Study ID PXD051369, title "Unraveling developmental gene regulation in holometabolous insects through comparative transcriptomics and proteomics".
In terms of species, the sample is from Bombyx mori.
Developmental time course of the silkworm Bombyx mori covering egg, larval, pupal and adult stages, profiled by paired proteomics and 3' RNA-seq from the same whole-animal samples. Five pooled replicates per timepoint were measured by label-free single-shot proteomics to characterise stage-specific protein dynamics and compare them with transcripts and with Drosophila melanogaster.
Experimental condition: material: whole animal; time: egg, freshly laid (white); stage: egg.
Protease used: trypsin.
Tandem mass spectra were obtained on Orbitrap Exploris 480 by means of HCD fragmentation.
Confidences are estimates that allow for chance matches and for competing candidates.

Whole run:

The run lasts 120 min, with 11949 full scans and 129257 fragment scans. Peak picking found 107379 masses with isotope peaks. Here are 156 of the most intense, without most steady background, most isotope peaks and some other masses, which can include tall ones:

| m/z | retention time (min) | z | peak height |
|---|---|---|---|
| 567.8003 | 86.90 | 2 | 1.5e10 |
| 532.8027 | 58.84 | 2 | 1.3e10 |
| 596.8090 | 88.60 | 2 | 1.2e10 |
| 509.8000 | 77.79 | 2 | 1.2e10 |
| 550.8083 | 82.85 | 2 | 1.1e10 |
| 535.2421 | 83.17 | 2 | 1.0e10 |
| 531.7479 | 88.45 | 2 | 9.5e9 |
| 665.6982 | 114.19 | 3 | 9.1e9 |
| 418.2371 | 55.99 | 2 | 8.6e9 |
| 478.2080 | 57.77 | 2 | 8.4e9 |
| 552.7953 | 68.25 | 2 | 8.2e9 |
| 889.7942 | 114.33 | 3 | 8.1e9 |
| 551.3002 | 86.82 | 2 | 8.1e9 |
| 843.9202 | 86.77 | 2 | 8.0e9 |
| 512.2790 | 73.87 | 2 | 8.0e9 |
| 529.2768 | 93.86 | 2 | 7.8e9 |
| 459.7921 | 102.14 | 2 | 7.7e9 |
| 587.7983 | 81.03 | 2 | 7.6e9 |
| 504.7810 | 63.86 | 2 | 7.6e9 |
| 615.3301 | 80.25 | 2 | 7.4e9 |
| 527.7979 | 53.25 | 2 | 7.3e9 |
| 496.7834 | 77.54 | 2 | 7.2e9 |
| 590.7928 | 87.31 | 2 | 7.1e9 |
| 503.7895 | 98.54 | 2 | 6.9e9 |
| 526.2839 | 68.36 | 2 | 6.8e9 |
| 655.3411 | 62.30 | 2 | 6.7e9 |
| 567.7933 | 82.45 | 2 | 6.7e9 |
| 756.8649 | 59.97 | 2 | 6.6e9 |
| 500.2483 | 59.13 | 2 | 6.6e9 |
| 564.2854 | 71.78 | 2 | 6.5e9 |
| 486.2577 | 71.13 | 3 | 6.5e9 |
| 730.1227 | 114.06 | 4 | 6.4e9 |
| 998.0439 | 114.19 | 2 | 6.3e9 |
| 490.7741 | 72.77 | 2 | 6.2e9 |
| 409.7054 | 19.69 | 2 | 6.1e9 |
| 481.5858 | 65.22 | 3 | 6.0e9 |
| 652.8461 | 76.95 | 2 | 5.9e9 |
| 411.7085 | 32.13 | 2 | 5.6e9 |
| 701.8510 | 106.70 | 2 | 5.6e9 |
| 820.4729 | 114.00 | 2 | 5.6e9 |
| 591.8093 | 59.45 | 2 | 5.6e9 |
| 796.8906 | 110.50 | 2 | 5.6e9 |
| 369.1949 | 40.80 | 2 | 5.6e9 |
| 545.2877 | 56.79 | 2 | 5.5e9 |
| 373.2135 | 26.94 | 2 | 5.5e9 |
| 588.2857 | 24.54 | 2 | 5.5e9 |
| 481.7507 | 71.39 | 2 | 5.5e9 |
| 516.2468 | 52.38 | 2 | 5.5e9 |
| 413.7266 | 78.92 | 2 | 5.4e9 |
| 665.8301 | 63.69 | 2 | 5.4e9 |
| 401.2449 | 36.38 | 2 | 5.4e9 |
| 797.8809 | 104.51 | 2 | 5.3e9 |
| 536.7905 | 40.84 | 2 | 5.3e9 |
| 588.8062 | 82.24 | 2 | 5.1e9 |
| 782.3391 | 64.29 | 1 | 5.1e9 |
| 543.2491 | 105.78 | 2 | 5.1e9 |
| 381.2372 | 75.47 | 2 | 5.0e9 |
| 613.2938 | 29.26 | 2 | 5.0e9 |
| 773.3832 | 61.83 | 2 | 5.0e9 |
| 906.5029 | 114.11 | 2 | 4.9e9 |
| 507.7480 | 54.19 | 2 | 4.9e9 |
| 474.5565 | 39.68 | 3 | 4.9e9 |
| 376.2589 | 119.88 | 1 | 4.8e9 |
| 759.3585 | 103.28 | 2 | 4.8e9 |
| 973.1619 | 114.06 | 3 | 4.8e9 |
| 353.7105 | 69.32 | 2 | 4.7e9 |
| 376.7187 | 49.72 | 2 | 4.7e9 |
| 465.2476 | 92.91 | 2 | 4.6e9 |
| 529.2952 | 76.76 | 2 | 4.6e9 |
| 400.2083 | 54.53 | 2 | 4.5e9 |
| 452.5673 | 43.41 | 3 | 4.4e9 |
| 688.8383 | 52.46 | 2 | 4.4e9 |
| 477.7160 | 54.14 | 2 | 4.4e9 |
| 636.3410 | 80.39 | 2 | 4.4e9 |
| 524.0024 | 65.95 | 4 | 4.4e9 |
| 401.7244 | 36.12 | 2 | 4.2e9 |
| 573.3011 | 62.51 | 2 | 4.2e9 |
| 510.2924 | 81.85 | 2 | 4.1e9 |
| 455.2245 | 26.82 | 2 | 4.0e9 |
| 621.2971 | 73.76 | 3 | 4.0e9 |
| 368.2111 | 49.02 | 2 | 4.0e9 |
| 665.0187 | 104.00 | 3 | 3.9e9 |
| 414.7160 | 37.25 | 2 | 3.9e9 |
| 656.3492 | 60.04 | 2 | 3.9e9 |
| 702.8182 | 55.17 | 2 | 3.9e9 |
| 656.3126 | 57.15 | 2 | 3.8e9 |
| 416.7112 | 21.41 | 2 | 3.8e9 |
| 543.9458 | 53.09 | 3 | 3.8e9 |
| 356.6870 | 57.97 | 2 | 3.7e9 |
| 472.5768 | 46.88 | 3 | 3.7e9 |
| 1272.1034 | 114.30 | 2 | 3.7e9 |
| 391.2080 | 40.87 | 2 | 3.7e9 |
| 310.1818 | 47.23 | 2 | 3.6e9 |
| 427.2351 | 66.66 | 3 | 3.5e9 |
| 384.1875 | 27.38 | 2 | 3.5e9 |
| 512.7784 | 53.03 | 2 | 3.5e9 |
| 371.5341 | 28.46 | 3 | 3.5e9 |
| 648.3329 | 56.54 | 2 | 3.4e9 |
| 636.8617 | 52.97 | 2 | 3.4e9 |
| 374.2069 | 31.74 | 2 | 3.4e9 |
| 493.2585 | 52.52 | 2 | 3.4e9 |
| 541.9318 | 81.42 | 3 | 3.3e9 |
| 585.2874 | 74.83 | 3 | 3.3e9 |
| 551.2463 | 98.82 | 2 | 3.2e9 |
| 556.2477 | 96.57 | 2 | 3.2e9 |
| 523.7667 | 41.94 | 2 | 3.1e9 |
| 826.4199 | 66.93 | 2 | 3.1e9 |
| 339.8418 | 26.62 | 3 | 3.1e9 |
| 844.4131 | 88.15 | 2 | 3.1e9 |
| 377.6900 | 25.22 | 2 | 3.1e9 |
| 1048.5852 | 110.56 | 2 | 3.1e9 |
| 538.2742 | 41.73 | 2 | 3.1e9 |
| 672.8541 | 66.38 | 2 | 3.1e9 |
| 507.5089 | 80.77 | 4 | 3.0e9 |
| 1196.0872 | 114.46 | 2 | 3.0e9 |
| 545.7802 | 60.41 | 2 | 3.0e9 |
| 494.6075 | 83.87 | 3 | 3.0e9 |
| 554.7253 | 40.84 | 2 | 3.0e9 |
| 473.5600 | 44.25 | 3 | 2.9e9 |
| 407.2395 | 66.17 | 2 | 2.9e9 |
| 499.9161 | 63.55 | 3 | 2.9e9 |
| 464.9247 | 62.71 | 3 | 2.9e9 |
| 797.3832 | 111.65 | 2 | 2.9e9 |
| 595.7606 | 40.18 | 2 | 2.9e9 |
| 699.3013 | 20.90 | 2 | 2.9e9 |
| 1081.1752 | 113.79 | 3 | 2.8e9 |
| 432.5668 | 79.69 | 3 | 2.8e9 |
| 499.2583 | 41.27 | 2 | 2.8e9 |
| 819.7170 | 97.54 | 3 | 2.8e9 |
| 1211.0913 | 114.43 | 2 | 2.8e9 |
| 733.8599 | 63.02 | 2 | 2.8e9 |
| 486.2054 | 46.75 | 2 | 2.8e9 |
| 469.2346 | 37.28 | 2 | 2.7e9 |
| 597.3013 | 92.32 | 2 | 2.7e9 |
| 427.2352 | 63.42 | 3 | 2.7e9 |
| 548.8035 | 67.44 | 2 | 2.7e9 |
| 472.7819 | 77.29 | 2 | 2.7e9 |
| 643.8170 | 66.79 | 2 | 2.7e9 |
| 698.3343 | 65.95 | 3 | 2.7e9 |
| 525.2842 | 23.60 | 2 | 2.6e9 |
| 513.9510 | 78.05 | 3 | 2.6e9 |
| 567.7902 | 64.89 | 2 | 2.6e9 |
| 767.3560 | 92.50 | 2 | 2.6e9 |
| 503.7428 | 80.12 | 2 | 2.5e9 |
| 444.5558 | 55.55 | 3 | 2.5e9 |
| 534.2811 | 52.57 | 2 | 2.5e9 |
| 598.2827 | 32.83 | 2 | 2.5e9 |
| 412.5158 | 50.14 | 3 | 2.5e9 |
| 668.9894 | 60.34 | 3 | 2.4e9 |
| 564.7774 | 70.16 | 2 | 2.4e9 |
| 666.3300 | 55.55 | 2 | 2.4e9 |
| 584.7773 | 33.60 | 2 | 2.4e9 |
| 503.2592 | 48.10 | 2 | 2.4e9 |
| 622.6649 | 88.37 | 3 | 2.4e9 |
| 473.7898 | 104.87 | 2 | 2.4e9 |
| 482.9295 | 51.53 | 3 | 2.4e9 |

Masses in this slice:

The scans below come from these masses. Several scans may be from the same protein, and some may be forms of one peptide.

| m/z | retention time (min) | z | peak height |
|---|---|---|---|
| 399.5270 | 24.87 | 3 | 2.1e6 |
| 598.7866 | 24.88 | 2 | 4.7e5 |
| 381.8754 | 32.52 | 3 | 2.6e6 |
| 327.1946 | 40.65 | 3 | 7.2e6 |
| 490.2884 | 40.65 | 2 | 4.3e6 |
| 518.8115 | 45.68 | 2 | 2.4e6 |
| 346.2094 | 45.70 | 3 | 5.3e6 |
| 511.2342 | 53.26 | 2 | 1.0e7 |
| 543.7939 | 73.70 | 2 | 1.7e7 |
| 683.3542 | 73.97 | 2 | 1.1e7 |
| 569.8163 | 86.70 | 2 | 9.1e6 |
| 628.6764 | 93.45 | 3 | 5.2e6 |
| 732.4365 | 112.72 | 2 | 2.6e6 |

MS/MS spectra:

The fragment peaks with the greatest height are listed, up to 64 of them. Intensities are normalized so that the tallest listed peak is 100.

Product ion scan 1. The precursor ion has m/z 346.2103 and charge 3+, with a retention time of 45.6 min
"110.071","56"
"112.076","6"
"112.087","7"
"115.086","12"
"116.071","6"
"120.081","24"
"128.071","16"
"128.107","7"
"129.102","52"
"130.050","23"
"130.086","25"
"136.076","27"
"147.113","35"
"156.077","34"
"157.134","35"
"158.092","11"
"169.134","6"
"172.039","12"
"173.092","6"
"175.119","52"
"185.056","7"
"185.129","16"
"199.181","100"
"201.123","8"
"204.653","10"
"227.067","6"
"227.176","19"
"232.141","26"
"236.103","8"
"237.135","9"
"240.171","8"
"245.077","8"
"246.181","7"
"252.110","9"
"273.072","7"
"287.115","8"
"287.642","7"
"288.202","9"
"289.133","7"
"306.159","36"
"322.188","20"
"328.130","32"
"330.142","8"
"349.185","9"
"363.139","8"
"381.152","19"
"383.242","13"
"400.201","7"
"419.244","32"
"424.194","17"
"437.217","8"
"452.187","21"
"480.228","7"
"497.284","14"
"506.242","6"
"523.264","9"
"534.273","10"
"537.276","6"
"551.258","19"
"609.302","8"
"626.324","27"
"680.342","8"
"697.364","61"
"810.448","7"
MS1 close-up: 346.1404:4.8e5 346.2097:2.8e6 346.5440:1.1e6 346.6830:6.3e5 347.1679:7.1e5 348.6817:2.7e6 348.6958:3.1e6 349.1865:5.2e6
Possible peptides:
1. LILAENHVK, probability 99%
From: Microvitellogenin-like (A0A8R2R0U4)
Explained peaks:
"110.071","56" (imm(H))
"112.076","6" (?)
"112.087","7" (?)
"115.086","12" (?)
"116.071","6" (?)
"120.081","24" (?)
"128.071","16" (?)
"128.107","7" (?)
"129.102","52" (y1-H2O)
"130.050","23" (?)
"130.086","25" (y1-NH3)
"136.076","27" (?)
"147.113","35" (y1)
"156.077","34" (?)
"157.134","35" (?)
"158.092","11" (?)
"169.134","6" (?)
"172.039","12" (?)
"173.092","6" (?)
"175.119","52" (?)
"185.056","7" (?)
"185.129","16" (?)
"199.181","100" (a2)
"201.123","8" (?)
"204.653","10" (?)
"227.067","6" (?)
"227.176","19" (b2)
"232.141","26" (?)
"236.103","8" (?)
"237.135","9" (?)
"240.171","8" (?)
"245.077","8" (?)
"246.181","7" (y2)
"252.110","9" (?)
"273.072","7" (?)
"287.115","8" (?)
"287.642","7" (?)
"288.202","9" (?)
"289.133","7" (?)
"306.159","36" (?)
"322.188","20" (?)
"328.130","32" (?)
"330.142","8" (?)
"349.185","9" (y6++)
"363.139","8" (int(ENH-H2O))
"381.152","19" (int(ENH))
"383.242","13" (y3)
"400.201","7" (?)
"419.244","32" (?)
"424.194","17" (?)
"437.217","8" (?)
"452.187","21" (int(AENH))
"480.228","7" (?)
"497.284","14" (y4)
"506.242","6" (?)
"523.264","9" (?)
"534.273","10" (?)
"537.276","6" (?)
"551.258","19" (?)
"609.302","8" (y5-NH3)
"626.324","27" (y5)
"680.342","8" (y6-NH3)
"697.364","61" (y6)
"810.448","7" (y7)

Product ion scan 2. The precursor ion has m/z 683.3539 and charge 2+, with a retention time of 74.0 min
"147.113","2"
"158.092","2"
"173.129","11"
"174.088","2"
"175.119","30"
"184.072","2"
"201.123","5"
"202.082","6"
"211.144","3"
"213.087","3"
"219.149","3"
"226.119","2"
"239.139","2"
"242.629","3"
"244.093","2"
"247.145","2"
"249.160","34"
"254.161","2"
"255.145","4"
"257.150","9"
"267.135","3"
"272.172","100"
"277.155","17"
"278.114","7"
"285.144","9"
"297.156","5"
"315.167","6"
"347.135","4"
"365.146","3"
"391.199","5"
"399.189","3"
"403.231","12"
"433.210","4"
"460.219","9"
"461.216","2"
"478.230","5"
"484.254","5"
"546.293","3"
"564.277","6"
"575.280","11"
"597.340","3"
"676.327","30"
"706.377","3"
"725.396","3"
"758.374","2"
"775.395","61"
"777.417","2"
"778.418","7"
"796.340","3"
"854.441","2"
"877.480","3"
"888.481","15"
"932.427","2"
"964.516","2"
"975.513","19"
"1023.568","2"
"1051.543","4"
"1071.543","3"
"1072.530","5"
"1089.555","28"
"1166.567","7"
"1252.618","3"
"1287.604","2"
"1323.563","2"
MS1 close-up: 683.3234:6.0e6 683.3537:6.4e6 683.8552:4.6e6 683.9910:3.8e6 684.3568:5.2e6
Possible peptides:
1. LYNSIVTGDIDR, probability 99%
From: Microvitellogenin-like (A0A8R2R0U4)
Explained peaks:
"147.113","2" (?)
"158.092","2" (y1-NH3)
"173.129","11" (?)
"174.088","2" (int(NS-CO))
"175.119","30" (y1)
"184.072","2" (int(NS-H2O))
"201.123","5" (?)
"202.082","6" (int(NS))
"211.144","3" (?)
"213.087","3" (?)
"219.149","3" (?)
"226.119","2" (?)
"239.139","2" (?)
"242.629","3" (?)
"244.093","2" (?)
"247.145","2" (?)
"249.160","34" (a2)
"254.161","2" (?)
"255.145","4" (?)
"257.150","9" (?)
"267.135","3" (?)
"272.172","100" (?)
"277.155","17" (b2)
"278.114","7" (int(YN))
"285.144","9" (?)
"297.156","5" (int(NSI-H2O))
"315.167","6" (int(NSI))
"347.135","4" (int(YNS-H2O))
"365.146","3" (int(YNS))
"391.199","5" (b3)
"399.189","3" (?)
"403.231","12" (y3)
"433.210","4" (?)
"460.219","9" (b4-H2O)
"461.216","2" (?)
"478.230","5" (b4)
"484.254","5" (?)
"546.293","3" (?)
"564.277","6" (?)
"575.280","11" (y5)
"597.340","3" (?)
"676.327","30" (y6)
"706.377","3" (?)
"725.396","3" (?)
"758.374","2" (y7-NH3)
"775.395","61" (y7)
"777.417","2" (?)
"778.418","7" (?)
"796.340","3" (?)
"854.441","2" (?)
"877.480","3" (?)
"888.481","15" (y8)
"932.427","2" (?)
"964.516","2" (?)
"975.513","19" (y9)
"1023.568","2" (?)
"1051.543","4" (?)
"1071.543","3" (y10-H2O)
"1072.530","5" (y10-NH3)
"1089.555","28" (y10)
"1166.567","7" (?)
"1252.618","3" (y11)
"1287.604","2" (?)
"1323.563","2" (?)
Likely interfering peptide: SIDSSVTIPYER/2 at m/z 683.85, with b2 201.123, y4 564.277, y7 877.480, y8 964.516, y9 1051.543, y10 1166.567

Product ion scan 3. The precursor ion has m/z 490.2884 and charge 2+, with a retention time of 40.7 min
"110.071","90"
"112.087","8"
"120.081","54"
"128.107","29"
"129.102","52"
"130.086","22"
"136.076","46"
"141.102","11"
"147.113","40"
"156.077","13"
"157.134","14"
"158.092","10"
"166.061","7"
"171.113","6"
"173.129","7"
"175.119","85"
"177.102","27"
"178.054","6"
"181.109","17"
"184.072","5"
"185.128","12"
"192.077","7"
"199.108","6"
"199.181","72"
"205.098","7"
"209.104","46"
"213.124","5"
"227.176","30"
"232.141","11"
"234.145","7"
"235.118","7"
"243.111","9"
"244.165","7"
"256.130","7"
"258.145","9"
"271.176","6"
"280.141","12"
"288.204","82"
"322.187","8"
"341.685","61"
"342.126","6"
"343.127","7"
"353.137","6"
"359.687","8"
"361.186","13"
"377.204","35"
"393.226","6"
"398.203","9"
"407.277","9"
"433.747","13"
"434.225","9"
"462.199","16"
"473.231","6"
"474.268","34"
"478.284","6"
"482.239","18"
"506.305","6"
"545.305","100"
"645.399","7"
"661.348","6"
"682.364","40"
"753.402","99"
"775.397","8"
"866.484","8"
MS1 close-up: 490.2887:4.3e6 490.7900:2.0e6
Possible peptides:
1. LIAHALADR, probability 99%
From: Band 7 domain-containing protein (A0A8R2R6Q3)
Explained peaks:
"110.071","90" (imm(H))
"112.087","8" (imm(R-NH3))
"120.081","54" (?)
"128.107","29" (?)
"129.102","52" (?)
"130.086","22" (?)
"136.076","46" (?)
"141.102","11" (?)
"147.113","40" (?)
"156.077","13" (?)
"157.134","14" (int(IA-CO))
"158.092","10" (y1-NH3)
"166.061","7" (?)
"171.113","6" (?)
"173.129","7" (?)
"175.119","85" (y1)
"177.102","27" (?)
"178.054","6" (?)
"181.109","17" (int(AH-CO))
"184.072","5" (?)
"185.128","12" (int(IA))
"192.077","7" (?)
"199.108","6" (?)
"199.181","72" (a2)
"205.098","7" (?)
"209.104","46" (int(AH))
"213.124","5" (?)
"227.176","30" (b2)
"232.141","11" (?)
"234.145","7" (?)
"235.118","7" (?)
"243.111","9" (?)
"244.165","7" (?)
"256.130","7" (?)
"258.145","9" (?)
"271.176","6" (?)
"280.141","12" (int(AHA))
"288.204","82" (?)
"322.187","8" (int(IAH))
"341.685","61" (y6++)
"342.126","6" (?)
"343.127","7" (?)
"353.137","6" (?)
"359.687","8" (?)
"361.186","13" (y3)
"377.204","35" (y7++)
"393.226","6" (int(IAHA))
"398.203","9" (?)
"407.277","9" (?)
"433.747","13" (y8++)
"434.225","9" (?)
"462.199","16" (?)
"473.231","6" (?)
"474.268","34" (y4)
"478.284","6" (?)
"482.239","18" (?)
"506.305","6" (b5)
"545.305","100" (y5)
"645.399","7" (?)
"661.348","6" (?)
"682.364","40" (y6)
"753.402","99" (y7)
"775.397","8" (?)
"866.484","8" (y8)

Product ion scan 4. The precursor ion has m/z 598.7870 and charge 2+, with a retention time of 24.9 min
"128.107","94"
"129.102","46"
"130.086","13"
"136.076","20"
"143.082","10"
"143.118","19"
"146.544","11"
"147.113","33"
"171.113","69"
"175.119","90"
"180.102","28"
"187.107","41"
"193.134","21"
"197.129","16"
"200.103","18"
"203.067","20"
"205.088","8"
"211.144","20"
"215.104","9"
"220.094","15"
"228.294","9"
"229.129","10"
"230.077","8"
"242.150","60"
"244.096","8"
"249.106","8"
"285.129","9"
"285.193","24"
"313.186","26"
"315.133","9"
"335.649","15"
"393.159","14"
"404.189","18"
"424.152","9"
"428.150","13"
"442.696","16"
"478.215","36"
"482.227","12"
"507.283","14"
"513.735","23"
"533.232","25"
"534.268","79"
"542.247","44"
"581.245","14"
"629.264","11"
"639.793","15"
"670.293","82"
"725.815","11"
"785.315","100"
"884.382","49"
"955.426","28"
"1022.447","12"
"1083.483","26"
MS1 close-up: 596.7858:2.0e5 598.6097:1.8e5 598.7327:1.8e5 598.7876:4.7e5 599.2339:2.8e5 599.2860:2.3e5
Possible peptides:
1. LGAAVDHENDR, probability 99%
From: Microvitellogenin-like (A0A8R2R0U4)
Explained peaks:
"128.107","94" (?)
"129.102","46" (?)
"130.086","13" (?)
"136.076","20" (?)
"143.082","10" (int(AA))
"143.118","19" (a2)
"146.544","11" (?)
"147.113","33" (?)
"171.113","69" (b2)
"175.119","90" (y1)
"180.102","28" (?)
"187.107","41" (int(VD-CO))
"193.134","21" (?)
"197.129","16" (?)
"200.103","18" (int(GAA))
"203.067","20" (?)
"205.088","8" (?)
"211.144","20" (?)
"215.104","9" (int(VD))
"220.094","15" (?)
"228.294","9" (?)
"229.129","10" (?)
"230.077","8" (int(ND))
"242.150","60" (b3)
"244.096","8" (?)
"249.106","8" (?)
"285.129","9" (?)
"285.193","24" (a4)
"313.186","26" (b4)
"315.133","9" (?)
"335.649","15" (y5++)
"393.159","14" (y6++)
"404.189","18" (y3)
"424.152","9" (?)
"428.150","13" (?)
"442.696","16" (y7++)
"478.215","36" (y8++)
"482.227","12" (?)
"507.283","14" (?)
"513.735","23" (y9++)
"533.232","25" (y4)
"534.268","79" (?)
"542.247","44" (y10++)
"581.245","14" (?)
"629.264","11" (?)
"639.793","15" (?)
"670.293","82" (y5)
"725.815","11" (?)
"785.315","100" (y6)
"884.382","49" (y7)
"955.426","28" (y8)
"1022.447","12" (b10)
"1083.483","26" (y10)

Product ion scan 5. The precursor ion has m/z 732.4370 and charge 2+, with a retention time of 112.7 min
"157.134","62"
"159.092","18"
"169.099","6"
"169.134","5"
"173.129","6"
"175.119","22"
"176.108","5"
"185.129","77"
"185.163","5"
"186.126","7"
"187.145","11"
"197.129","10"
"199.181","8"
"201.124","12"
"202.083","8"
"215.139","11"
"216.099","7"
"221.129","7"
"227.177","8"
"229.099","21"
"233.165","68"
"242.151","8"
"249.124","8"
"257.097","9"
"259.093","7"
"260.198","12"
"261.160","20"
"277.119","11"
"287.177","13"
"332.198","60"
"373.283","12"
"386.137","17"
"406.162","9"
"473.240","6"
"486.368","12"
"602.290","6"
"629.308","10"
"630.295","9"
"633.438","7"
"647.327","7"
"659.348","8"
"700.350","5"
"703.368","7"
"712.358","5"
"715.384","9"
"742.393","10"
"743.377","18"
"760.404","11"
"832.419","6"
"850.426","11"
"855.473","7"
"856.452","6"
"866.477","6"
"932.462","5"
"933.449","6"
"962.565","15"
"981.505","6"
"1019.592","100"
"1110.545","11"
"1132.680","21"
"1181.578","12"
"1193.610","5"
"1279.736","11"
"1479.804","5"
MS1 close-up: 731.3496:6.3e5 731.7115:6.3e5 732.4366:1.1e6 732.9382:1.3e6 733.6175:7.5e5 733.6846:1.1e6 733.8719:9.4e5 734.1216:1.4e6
Possible peptides:
1. AIFIGGGNTFLLLK, probability 99%
From: dipeptidase E (101745104, A0A8R2AK30)
Explained peaks:
"157.134","62" (a2)
"159.092","18" (?)
"169.099","6" (?)
"169.134","5" (?)
"173.129","6" (?)
"175.119","22" (?)
"176.108","5" (?)
"185.129","77" (b2)
"185.163","5" (?)
"186.126","7" (?)
"187.145","11" (?)
"197.129","10" (?)
"199.181","8" (int(LL-CO))
"201.124","12" (?)
"202.083","8" (?)
"215.139","11" (?)
"216.099","7" (int(NT))
"221.129","7" (int(TF-CO))
"227.177","8" (int(LL))
"229.099","21" (?)
"233.165","68" (int(IF-CO))
"242.151","8" (?)
"249.124","8" (int(TF))
"257.097","9" (?)
"259.093","7" (?)
"260.198","12" (y2)
"261.160","20" (int(IF))
"277.119","11" (?)
"287.177","13" (?)
"332.198","60" (b3)
"373.283","12" (y3)
"386.137","17" (?)
"406.162","9" (?)
"473.240","6" (?)
"486.368","12" (y4)
"602.290","6" (?)
"629.308","10" (?)
"630.295","9" (?)
"633.438","7" (y5)
"647.327","7" (?)
"659.348","8" (?)
"700.350","5" (?)
"703.368","7" (?)
"712.358","5" (?)
"715.384","9" (?)
"742.393","10" (?)
"743.377","18" (?)
"760.404","11" (?)
"832.419","6" (?)
"850.426","11" (?)
"855.473","7" (?)
"856.452","6" (?)
"866.477","6" (?)
"932.462","5" (?)
"933.449","6" (?)
"962.565","15" (y9)
"981.505","6" (?)
"1019.592","100" (y10)
"1110.545","11" (?)
"1132.680","21" (y11)
"1181.578","12" (?)
"1193.610","5" (?)
"1279.736","11" (y12)
"1479.804","5" (?)

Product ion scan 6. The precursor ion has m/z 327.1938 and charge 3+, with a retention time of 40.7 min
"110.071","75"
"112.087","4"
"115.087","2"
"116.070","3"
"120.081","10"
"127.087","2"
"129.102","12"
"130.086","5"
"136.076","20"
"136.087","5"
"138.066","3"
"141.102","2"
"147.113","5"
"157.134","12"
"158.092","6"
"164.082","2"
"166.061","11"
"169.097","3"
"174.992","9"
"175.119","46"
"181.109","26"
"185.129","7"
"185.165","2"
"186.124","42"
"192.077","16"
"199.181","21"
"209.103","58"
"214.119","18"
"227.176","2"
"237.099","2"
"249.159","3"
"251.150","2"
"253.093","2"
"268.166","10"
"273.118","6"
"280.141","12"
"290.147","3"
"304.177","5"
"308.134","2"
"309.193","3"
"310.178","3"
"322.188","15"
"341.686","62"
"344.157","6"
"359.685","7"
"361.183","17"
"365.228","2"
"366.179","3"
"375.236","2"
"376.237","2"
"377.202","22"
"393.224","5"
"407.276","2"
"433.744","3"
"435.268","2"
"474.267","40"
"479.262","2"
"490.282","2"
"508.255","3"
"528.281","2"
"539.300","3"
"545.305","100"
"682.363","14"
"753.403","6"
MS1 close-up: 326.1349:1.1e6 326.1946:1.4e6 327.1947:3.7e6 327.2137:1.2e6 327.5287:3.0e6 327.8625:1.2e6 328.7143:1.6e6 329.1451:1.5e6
The same neutral mass as scan 3, at another charge and at about the same time. The peaks in common include that scan's y3, y4, y5, y6, y6++, y7, y7++ and y8++.
Possible peptides:
1. LIAHALADR, probability 99%
From: Band 7 domain-containing protein (A0A8R2R6Q3)
Explained peaks:
"110.071","75" (imm(H))
"112.087","4" (imm(R-NH3))
"115.087","2" (?)
"116.070","3" (?)
"120.081","10" (?)
"127.087","2" (?)
"129.102","12" (?)
"130.086","5" (?)
"136.076","20" (?)
"136.087","5" (?)
"138.066","3" (?)
"141.102","2" (?)
"147.113","5" (?)
"157.134","12" (int(IA-CO))
"158.092","6" (y1-NH3)
"164.082","2" (?)
"166.061","11" (?)
"169.097","3" (?)
"174.992","9" (?)
"175.119","46" (y1)
"181.109","26" (int(AH-CO))
"185.129","7" (int(IA))
"185.165","2" (?)
"186.124","42" (?)
"192.077","16" (?)
"199.181","21" (a2)
"209.103","58" (int(AH))
"214.119","18" (?)
"227.176","2" (b2)
"237.099","2" (?)
"249.159","3" (?)
"251.150","2" (?)
"253.093","2" (?)
"268.166","10" (?)
"273.118","6" (y2-NH3)
"280.141","12" (int(AHA))
"290.147","3" (y2)
"304.177","5" (?)
"308.134","2" (?)
"309.193","3" (?)
"310.178","3" (?)
"322.188","15" (int(IAH))
"341.686","62" (y6++)
"344.157","6" (y3-NH3)
"359.685","7" (?)
"361.183","17" (y3)
"365.228","2" (?)
"366.179","3" (?)
"375.236","2" (?)
"376.237","2" (?)
"377.202","22" (y7++)
"393.224","5" (int(IAHA))
"407.276","2" (a4)
"433.744","3" (y8++)
"435.268","2" (b4)
"474.267","40" (y4)
"479.262","2" (?)
"490.282","2" (?)
"508.255","3" (?)
"528.281","2" (y5-NH3)
"539.300","3" (?)
"545.305","100" (y5)
"682.363","14" (y6)
"753.403","6" (y7)

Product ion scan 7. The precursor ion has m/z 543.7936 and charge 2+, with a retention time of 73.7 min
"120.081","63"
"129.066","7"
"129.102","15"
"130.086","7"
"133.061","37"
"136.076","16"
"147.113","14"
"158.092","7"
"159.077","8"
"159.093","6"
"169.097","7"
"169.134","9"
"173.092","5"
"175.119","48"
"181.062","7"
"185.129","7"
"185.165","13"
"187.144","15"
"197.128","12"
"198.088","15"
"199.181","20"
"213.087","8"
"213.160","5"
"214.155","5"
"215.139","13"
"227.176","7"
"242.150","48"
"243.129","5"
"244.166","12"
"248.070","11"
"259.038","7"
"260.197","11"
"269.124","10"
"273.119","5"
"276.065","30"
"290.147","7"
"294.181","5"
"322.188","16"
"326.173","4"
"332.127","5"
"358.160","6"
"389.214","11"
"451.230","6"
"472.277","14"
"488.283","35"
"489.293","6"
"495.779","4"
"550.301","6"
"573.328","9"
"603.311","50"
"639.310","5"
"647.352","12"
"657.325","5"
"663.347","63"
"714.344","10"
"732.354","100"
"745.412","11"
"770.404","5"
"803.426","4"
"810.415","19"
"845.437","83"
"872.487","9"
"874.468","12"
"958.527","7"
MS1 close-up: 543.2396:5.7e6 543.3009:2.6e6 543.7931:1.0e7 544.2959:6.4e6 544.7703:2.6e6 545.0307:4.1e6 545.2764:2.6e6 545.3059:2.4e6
Possible peptides:
1. GAIIEDVVDR, probability 99%
From: Microvitellogenin-like (A0A8R2R0U4)
Explained peaks:
"120.081","63" (?)
"129.066","7" (b2)
"129.102","15" (?)
"130.086","7" (?)
"133.061","37" (?)
"136.076","16" (?)
"147.113","14" (?)
"158.092","7" (y1-NH3)
"159.077","8" (?)
"159.093","6" (?)
"169.097","7" (?)
"169.134","9" (?)
"173.092","5" (?)
"175.119","48" (y1)
"181.062","7" (?)
"185.129","7" (int(AI))
"185.165","13" (?)
"187.144","15" (?)
"197.128","12" (?)
"198.088","15" (?)
"199.181","20" (int(II-CO))
"213.087","8" (?)
"213.160","5" (?)
"214.155","5" (a3)
"215.139","13" (?)
"227.176","7" (int(II))
"242.150","48" (b3)
"243.129","5" (?)
"244.166","12" (?)
"248.070","11" (?)
"259.038","7" (?)
"260.197","11" (?)
"269.124","10" (?)
"273.119","5" (y2-NH3)
"276.065","30" (?)
"290.147","7" (y2)
"294.181","5" (?)
"322.188","16" (?)
"326.173","4" (?)
"332.127","5" (?)
"358.160","6" (int(IED))
"389.214","11" (y3)
"451.230","6" (?)
"472.277","14" (?)
"488.283","35" (y4)
"489.293","6" (?)
"495.779","4" (?)
"550.301","6" (?)
"573.328","9" (?)
"603.311","50" (y5)
"639.310","5" (?)
"647.352","12" (?)
"657.325","5" (?)
"663.347","63" (?)
"714.344","10" (y6-H2O)
"732.354","100" (y6)
"745.412","11" (?)
"770.404","5" (?)
"803.426","4" (?)
"810.415","19" (?)
"845.437","83" (y7)
"872.487","9" (?)
"874.468","12" (?)
"958.527","7" (y8)

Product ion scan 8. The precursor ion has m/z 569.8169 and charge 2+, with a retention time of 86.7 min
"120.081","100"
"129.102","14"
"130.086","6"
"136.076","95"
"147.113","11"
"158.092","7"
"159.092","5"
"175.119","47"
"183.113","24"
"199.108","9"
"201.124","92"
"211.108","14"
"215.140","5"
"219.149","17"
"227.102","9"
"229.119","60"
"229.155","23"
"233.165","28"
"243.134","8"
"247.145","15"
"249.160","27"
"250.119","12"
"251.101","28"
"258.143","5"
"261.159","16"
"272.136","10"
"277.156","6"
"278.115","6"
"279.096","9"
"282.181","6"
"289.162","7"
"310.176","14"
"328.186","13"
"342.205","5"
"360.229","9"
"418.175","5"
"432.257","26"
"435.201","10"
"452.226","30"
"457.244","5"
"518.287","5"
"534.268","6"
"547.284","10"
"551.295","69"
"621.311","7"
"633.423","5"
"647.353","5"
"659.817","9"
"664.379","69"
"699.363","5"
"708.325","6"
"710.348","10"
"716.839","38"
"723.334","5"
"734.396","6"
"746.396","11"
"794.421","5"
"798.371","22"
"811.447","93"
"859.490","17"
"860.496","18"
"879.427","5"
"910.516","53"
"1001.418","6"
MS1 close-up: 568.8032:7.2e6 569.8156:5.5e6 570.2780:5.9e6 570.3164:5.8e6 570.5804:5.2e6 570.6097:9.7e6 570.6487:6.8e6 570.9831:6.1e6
Possible peptides:
1. EVVFIVYNR, probability 99%
From: Microvitellogenin-like (A0A8R2R0U4)
Explained peaks:
"120.081","100" (imm(F))
"129.102","14" (?)
"130.086","6" (?)
"136.076","95" (imm(Y))
"147.113","11" (?)
"158.092","7" (y1-NH3)
"159.092","5" (?)
"175.119","47" (y1)
"183.113","24" (?)
"199.108","9" (?)
"201.124","92" (a2)
"211.108","14" (b2-H2O)
"215.140","5" (?)
"219.149","17" (int(VF-CO))
"227.102","9" (?)
"229.119","60" (b2)
"229.155","23" (?)
"233.165","28" (int(FI-CO))
"243.134","8" (?)
"247.145","15" (int(VF))
"249.160","27" (?)
"250.119","12" (int(YN-CO))
"251.101","28" (?)
"258.143","5" (?)
"261.159","16" (int(FI))
"272.136","10" (y2-NH3)
"277.156","6" (?)
"278.115","6" (int(YN))
"279.096","9" (?)
"282.181","6" (?)
"289.162","7" (y2)
"310.176","14" (b3-H2O)
"328.186","13" (b3)
"342.205","5" (?)
"360.229","9" (int(VFI))
"418.175","5" (?)
"432.257","26" (?)
"435.201","10" (y3-NH3)
"452.226","30" (y3)
"457.244","5" (b4-H2O)
"518.287","5" (?)
"534.268","6" (y4-NH3)
"547.284","10" (?)
"551.295","69" (y4)
"621.311","7" (?)
"633.423","5" (?)
"647.353","5" (y5-NH3)
"659.817","9" (?)
"664.379","69" (y5)
"699.363","5" (?)
"708.325","6" (?)
"710.348","10" (?)
"716.839","38" (?)
"723.334","5" (?)
"734.396","6" (?)
"746.396","11" (?)
"794.421","5" (y6-NH3)
"798.371","22" (?)
"811.447","93" (y6)
"859.490","17" (?)
"860.496","18" (?)
"879.427","5" (?)
"910.516","53" (y7)
"1001.418","6" (?)

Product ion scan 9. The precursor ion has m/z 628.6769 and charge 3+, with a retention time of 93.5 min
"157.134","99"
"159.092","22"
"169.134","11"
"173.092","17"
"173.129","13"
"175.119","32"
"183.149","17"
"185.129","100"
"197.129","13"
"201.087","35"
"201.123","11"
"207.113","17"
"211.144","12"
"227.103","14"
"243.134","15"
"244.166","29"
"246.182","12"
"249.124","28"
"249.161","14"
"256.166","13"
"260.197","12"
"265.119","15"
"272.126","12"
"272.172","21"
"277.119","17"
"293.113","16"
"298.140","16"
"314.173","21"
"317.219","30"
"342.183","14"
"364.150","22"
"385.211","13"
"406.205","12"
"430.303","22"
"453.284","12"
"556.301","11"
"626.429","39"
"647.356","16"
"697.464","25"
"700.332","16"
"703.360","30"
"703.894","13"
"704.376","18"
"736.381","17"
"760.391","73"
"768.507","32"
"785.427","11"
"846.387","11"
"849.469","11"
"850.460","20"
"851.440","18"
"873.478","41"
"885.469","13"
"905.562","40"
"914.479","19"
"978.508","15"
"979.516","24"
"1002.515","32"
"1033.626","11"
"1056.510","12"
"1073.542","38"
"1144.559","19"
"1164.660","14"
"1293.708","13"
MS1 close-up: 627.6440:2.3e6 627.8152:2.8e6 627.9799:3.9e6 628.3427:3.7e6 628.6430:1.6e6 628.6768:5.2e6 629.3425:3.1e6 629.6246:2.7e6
Possible peptides:
1. IAEYLEMQHAAPVLGLK isolated at M+1, probability 99%
From: dipeptidase E (101745104, A0A8R2AK30)
Explained peaks:
"157.134","99" (a2)
"159.092","22" (?)
"169.134","11" (?)
"173.092","17" (?)
"173.129","13" (?)
"175.119","32" (?)
"183.149","17" (?)
"185.129","100" (b2)
"197.129","13" (?)
"201.087","35" (?)
"201.123","11" (?)
"207.113","17" (?)
"211.144","12" (?)
"227.103","14" (?)
"243.134","15" (?)
"244.166","29" (?)
"246.182","12" (?)
"249.124","28" (?)
"249.161","14" (?)
"256.166","13" (?)
"260.197","12" (y2)
"265.119","15" (?)
"272.126","12" (?)
"272.172","21" (?)
"277.119","17" (?)
"293.113","16" (?)
"298.140","16" (?)
"314.173","21" (b3)
"317.219","30" (y3)
"342.183","14" (?)
"364.150","22" (int(AEY))
"385.211","13" (?)
"406.205","12" (?)
"430.303","22" (y4)
"453.284","12" (y9++)
"556.301","11" (?)
"626.429","39" (y6)
"647.356","16" (y12++)
"697.464","25" (y7)
"700.332","16" (?)
"703.360","30" (?)
"703.894","13" (y13++)
"704.376","18" (?)
"736.381","17" (?)
"760.391","73" (?)
"768.507","32" (y8)
"785.427","11" (y14++)
"846.387","11" (?)
"849.469","11" (?)
"850.460","20" (?)
"851.440","18" (?)
"873.478","41" (?)
"885.469","13" (y16++)
"905.562","40" (y9)
"914.479","19" (?)
"978.508","15" (?)
"979.516","24" (?)
"1002.515","32" (?)
"1033.626","11" (y10)
"1056.510","12" (?)
"1073.542","38" (?)
"1144.559","19" (?)
"1164.660","14" (y11)
"1293.708","13" (y12)

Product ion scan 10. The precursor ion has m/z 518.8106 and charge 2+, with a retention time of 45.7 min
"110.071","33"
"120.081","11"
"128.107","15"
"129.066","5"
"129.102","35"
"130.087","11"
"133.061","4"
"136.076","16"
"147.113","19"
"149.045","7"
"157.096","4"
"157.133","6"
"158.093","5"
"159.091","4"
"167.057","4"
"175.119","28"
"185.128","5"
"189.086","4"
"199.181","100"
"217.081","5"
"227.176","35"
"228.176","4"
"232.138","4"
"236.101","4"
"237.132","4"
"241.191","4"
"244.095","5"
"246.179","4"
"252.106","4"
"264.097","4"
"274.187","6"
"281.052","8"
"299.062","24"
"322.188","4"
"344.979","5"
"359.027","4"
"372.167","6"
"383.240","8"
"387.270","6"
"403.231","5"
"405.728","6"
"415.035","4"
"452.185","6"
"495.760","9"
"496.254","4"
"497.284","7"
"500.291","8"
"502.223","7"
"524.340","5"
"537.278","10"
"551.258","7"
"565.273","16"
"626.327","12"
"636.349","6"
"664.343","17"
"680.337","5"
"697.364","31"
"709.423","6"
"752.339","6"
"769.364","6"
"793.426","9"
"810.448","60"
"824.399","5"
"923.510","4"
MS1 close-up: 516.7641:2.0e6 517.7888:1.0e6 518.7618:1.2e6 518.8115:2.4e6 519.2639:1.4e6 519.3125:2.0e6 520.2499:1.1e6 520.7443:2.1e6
The same neutral mass as scan 1, at another charge and at about the same time. Recurring here: scan 1's b2, y1, y2, y3, y4, y5, y6 and y7.
Possible peptides:
1. LILAENHVK, probability 99%
From: Microvitellogenin-like (A0A8R2R0U4)
Explained peaks:
"110.071","33" (imm(H))
"120.081","11" (?)
"128.107","15" (?)
"129.066","5" (?)
"129.102","35" (y1-H2O)
"130.087","11" (y1-NH3)
"133.061","4" (?)
"136.076","16" (?)
"147.113","19" (y1)
"149.045","7" (?)
"157.096","4" (?)
"157.133","6" (int(LA-CO))
"158.093","5" (?)
"159.091","4" (?)
"167.057","4" (?)
"175.119","28" (?)
"185.128","5" (int(LA))
"189.086","4" (?)
"199.181","100" (a2)
"217.081","5" (?)
"227.176","35" (b2)
"228.176","4" (?)
"232.138","4" (?)
"236.101","4" (?)
"237.132","4" (?)
"241.191","4" (?)
"244.095","5" (int(EN))
"246.179","4" (y2)
"252.106","4" (?)
"264.097","4" (?)
"274.187","6" (?)
"281.052","8" (?)
"299.062","24" (?)
"322.188","4" (?)
"344.979","5" (?)
"359.027","4" (?)
"372.167","6" (?)
"383.240","8" (y3)
"387.270","6" (?)
"403.231","5" (?)
"405.728","6" (y7++)
"415.035","4" (?)
"452.185","6" (?)
"495.760","9" (?)
"496.254","4" (?)
"497.284","7" (y4)
"500.291","8" (?)
"502.223","7" (?)
"524.340","5" (?)
"537.278","10" (?)
"551.258","7" (?)
"565.273","16" (?)
"626.327","12" (y5)
"636.349","6" (?)
"664.343","17" (?)
"680.337","5" (y6-NH3)
"697.364","31" (y6)
"709.423","6" (?)
"752.339","6" (?)
"769.364","6" (?)
"793.426","9" (y7-NH3)
"810.448","60" (y7)
"824.399","5" (?)
"923.510","4" (?)

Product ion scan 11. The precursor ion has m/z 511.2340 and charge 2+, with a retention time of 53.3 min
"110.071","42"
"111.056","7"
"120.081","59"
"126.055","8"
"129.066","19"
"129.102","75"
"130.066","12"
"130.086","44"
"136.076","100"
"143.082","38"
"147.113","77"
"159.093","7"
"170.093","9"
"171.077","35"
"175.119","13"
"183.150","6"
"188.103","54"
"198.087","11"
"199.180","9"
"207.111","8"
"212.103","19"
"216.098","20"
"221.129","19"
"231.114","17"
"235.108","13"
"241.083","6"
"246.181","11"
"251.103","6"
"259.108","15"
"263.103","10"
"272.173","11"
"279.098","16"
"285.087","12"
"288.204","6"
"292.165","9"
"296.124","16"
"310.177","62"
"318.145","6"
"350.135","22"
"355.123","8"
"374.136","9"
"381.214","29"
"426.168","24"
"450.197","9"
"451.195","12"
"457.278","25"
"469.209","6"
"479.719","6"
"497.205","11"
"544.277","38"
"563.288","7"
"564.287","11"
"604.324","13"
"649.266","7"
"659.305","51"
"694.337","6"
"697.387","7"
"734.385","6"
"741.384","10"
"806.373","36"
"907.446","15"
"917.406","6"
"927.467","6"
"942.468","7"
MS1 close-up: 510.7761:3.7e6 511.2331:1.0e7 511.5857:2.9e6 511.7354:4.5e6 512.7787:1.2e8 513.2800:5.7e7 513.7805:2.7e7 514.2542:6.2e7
Possible peptides:
1. NTFDYAYK, probability 99%
From: Microvitellogenin-like (A0A8R2R0U4)
Explained peaks:
"110.071","42" (?)
"111.056","7" (?)
"120.081","59" (imm(F))
"126.055","8" (?)
"129.066","19" (?)
"129.102","75" (y1-H2O)
"130.066","12" (?)
"130.086","44" (y1-NH3)
"136.076","100" (imm(Y))
"143.082","38" (?)
"147.113","77" (y1)
"159.093","7" (?)
"170.093","9" (?)
"171.077","35" (?)
"175.119","13" (?)
"183.150","6" (?)
"188.103","54" (a2)
"198.087","11" (b2-H2O)
"199.180","9" (?)
"207.111","8" (?)
"212.103","19" (?)
"216.098","20" (b2)
"221.129","19" (?)
"231.114","17" (?)
"235.108","13" (int(YA))
"241.083","6" (?)
"246.181","11" (?)
"251.103","6" (int(DY-CO))
"259.108","15" (?)
"263.103","10" (int(FD))
"272.173","11" (?)
"279.098","16" (int(DY))
"285.087","12" (?)
"288.204","6" (?)
"292.165","9" (y2-H2O)
"296.124","16" (?)
"310.177","62" (y2)
"318.145","6" (?)
"350.135","22" (int(DYA))
"355.123","8" (?)
"374.136","9" (?)
"381.214","29" (y3)
"426.168","24" (int(FDY))
"450.197","9" (?)
"451.195","12" (?)
"457.278","25" (?)
"469.209","6" (?)
"479.719","6" (?)
"497.205","11" (int(FDYA))
"544.277","38" (y4)
"563.288","7" (?)
"564.287","11" (?)
"604.324","13" (?)
"649.266","7" (?)
"659.305","51" (y5)
"694.337","6" (?)
"697.387","7" (?)
"734.385","6" (?)
"741.384","10" (?)
"806.373","36" (y6)
"907.446","15" (?)
"917.406","6" (?)
"927.467","6" (?)
"942.468","7" (?)

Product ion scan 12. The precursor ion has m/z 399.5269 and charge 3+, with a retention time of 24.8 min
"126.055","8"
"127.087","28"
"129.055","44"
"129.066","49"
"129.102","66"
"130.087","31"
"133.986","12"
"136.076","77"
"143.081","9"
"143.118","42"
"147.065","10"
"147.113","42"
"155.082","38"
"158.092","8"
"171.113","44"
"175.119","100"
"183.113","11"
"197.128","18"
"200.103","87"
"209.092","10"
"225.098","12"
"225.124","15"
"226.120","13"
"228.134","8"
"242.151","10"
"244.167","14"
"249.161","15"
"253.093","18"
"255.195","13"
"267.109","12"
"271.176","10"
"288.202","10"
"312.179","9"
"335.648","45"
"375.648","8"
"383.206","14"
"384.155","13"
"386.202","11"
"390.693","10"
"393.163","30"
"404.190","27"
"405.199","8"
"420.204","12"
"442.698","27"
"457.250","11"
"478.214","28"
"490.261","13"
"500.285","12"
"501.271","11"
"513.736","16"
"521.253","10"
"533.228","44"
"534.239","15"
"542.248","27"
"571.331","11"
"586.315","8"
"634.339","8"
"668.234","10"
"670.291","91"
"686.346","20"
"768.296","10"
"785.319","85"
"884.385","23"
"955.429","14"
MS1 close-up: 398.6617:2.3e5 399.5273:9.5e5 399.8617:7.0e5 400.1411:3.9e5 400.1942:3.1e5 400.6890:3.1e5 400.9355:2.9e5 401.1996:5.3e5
The same neutral mass as scan 4, in a different charge state and at about the same time. Shared peaks include that scan's y6, y6++, y7, y7++, y8, y8++, y9++ and y10++.
Possible peptides:
1. LGAAVDHENDR, probability 99%
From: Microvitellogenin-like (A0A8R2R0U4)
Explained peaks:
"126.055","8" (?)
"127.087","28" (?)
"129.055","44" (?)
"129.066","49" (int(GA))
"129.102","66" (?)
"130.087","31" (?)
"133.986","12" (?)
"136.076","77" (?)
"143.081","9" (int(AA))
"143.118","42" (a2)
"147.065","10" (?)
"147.113","42" (?)
"155.082","38" (?)
"158.092","8" (y1-NH3)
"171.113","44" (b2)
"175.119","100" (y1)
"183.113","11" (?)
"197.128","18" (?)
"200.103","87" (int(GAA))
"209.092","10" (?)
"225.098","12" (int(DH-CO))
"225.124","15" (?)
"226.120","13" (?)
"228.134","8" (?)
"242.151","10" (b3)
"244.167","14" (?)
"249.161","15" (?)
"253.093","18" (int(DH))
"255.195","13" (?)
"267.109","12" (int(HE))
"271.176","10" (?)
"288.202","10" (?)
"312.179","9" (?)
"335.648","45" (y5++)
"375.648","8" (?)
"383.206","14" (?)
"384.155","13" (y6-H2O++)
"386.202","11" (?)
"390.693","10" (?)
"393.163","30" (y6++)
"404.190","27" (y3)
"405.199","8" (?)
"420.204","12" (?)
"442.698","27" (y7++)
"457.250","11" (?)
"478.214","28" (y8++)
"490.261","13" (?)
"500.285","12" (?)
"501.271","11" (?)
"513.736","16" (y9++)
"521.253","10" (?)
"533.228","44" (y4)
"534.239","15" (?)
"542.248","27" (y10++)
"571.331","11" (?)
"586.315","8" (?)
"634.339","8" (?)
"668.234","10" (?)
"670.291","91" (y5)
"686.346","20" (?)
"768.296","10" (y6-NH3)
"785.319","85" (y6)
"884.385","23" (y7)
"955.429","14" (y8)

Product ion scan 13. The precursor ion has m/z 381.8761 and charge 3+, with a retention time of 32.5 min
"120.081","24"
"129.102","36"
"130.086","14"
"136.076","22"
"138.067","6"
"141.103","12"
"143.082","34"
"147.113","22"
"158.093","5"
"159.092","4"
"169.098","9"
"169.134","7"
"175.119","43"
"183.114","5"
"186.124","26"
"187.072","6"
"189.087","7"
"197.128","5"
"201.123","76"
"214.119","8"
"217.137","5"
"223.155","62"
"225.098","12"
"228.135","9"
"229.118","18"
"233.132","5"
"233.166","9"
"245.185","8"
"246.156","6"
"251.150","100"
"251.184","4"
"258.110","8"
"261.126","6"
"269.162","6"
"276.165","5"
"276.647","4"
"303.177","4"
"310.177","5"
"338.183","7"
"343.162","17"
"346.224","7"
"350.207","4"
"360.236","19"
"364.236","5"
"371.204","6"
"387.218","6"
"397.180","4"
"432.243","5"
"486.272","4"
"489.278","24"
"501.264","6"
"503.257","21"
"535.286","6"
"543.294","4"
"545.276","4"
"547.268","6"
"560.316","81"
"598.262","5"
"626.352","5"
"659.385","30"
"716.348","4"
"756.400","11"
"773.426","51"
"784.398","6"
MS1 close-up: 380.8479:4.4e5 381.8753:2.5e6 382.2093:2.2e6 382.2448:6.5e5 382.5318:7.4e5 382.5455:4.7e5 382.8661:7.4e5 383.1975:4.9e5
Possible peptides:
1. AADINVAEGKR, probability 99%
From: Band 7 domain-containing protein (A0A8R2R6Q3)
Explained peaks:
"120.081","24" (?)
"129.102","36" (?)
"130.086","14" (?)
"136.076","22" (?)
"138.067","6" (?)
"141.103","12" (?)
"143.082","34" (b2)
"147.113","22" (?)
"158.093","5" (y1-NH3)
"159.092","4" (?)
"169.098","9" (?)
"169.134","7" (?)
"175.119","43" (y1)
"183.114","5" (?)
"186.124","26" (?)
"187.072","6" (?)
"189.087","7" (?)
"197.128","5" (?)
"201.123","76" (?)
"214.119","8" (?)
"217.137","5" (?)
"223.155","62" (?)
"225.098","12" (?)
"228.135","9" (?)
"229.118","18" (?)
"233.132","5" (?)
"233.166","9" (?)
"245.185","8" (?)
"246.156","6" (?)
"251.150","100" (?)
"251.184","4" (?)
"258.110","8" (b3)
"261.126","6" (?)
"269.162","6" (?)
"276.165","5" (?)
"276.647","4" (?)
"303.177","4" (?)
"310.177","5" (?)
"338.183","7" (?)
"343.162","17" (int(DIN))
"346.224","7" (?)
"350.207","4" (?)
"360.236","19" (y3)
"364.236","5" (?)
"371.204","6" (?)
"387.218","6" (y7++)
"397.180","4" (?)
"432.243","5" (?)
"486.272","4" (?)
"489.278","24" (y4)
"501.264","6" (?)
"503.257","21" (?)
"535.286","6" (?)
"543.294","4" (y5-NH3)
"545.276","4" (?)
"547.268","6" (?)
"560.316","81" (y5)
"598.262","5" (?)
"626.352","5" (?)
"659.385","30" (y6)
"716.348","4" (?)
"756.400","11" (y7-NH3)
"773.426","51" (y7)
"784.398","6" (?)

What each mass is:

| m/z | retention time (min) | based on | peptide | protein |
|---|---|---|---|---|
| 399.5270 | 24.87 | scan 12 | LGAAVDHENDR | Microvitellogenin-like (A0A8R2R0U4) |
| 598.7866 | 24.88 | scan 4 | LGAAVDHENDR | Microvitellogenin-like (A0A8R2R0U4) |
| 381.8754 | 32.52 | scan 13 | AADINVAEGKR | Band 7 domain-containing protein (A0A8R2R6Q3) |
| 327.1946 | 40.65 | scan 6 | LIAHALADR | Band 7 domain-containing protein (A0A8R2R6Q3) |
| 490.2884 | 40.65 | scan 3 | LIAHALADR | Band 7 domain-containing protein (A0A8R2R6Q3) |
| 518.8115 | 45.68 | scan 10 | LILAENHVK | Microvitellogenin-like (A0A8R2R0U4) |
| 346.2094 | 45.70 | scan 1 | LILAENHVK | Microvitellogenin-like (A0A8R2R0U4) |
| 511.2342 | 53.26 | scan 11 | NTFDYAYK | Microvitellogenin-like (A0A8R2R0U4) |
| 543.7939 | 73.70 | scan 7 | GAIIEDVVDR | Microvitellogenin-like (A0A8R2R0U4) |
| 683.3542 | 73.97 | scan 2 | LYNSIVTGDIDR | Microvitellogenin-like (A0A8R2R0U4) |
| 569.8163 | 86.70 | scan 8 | EVVFIVYNR | Microvitellogenin-like (A0A8R2R0U4) |
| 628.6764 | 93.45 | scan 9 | IAEYLEMQHAAPVLGLK isolated at M+1 | dipeptidase E (A0A8R2AK30) |
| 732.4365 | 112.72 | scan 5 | AIFIGGGNTFLLLK | dipeptidase E (A0A8R2AK30) |

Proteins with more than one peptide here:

- Scans 1, 2, 4, 7, 8, 10, 11 and 12: 6 peptides of Microvitellogenin-like (A0A8R2R0U4). These scans cover residues 37-48, 62-71, 79-86, 106-114, 126-136 and 213-221 of its 262 residues.
- Scans 3, 6 and 13: 2 peptides of Band 7 domain-containing protein (A0A8R2R6Q3). These scans cover residues 222-232 and 270-278 of its 405 residues.
- Scans 5 and 9: 2 peptides of dipeptidase E (101745104, A0A8R2AK30). These scans cover residues 86-99 and 181-197 of its 242 residues.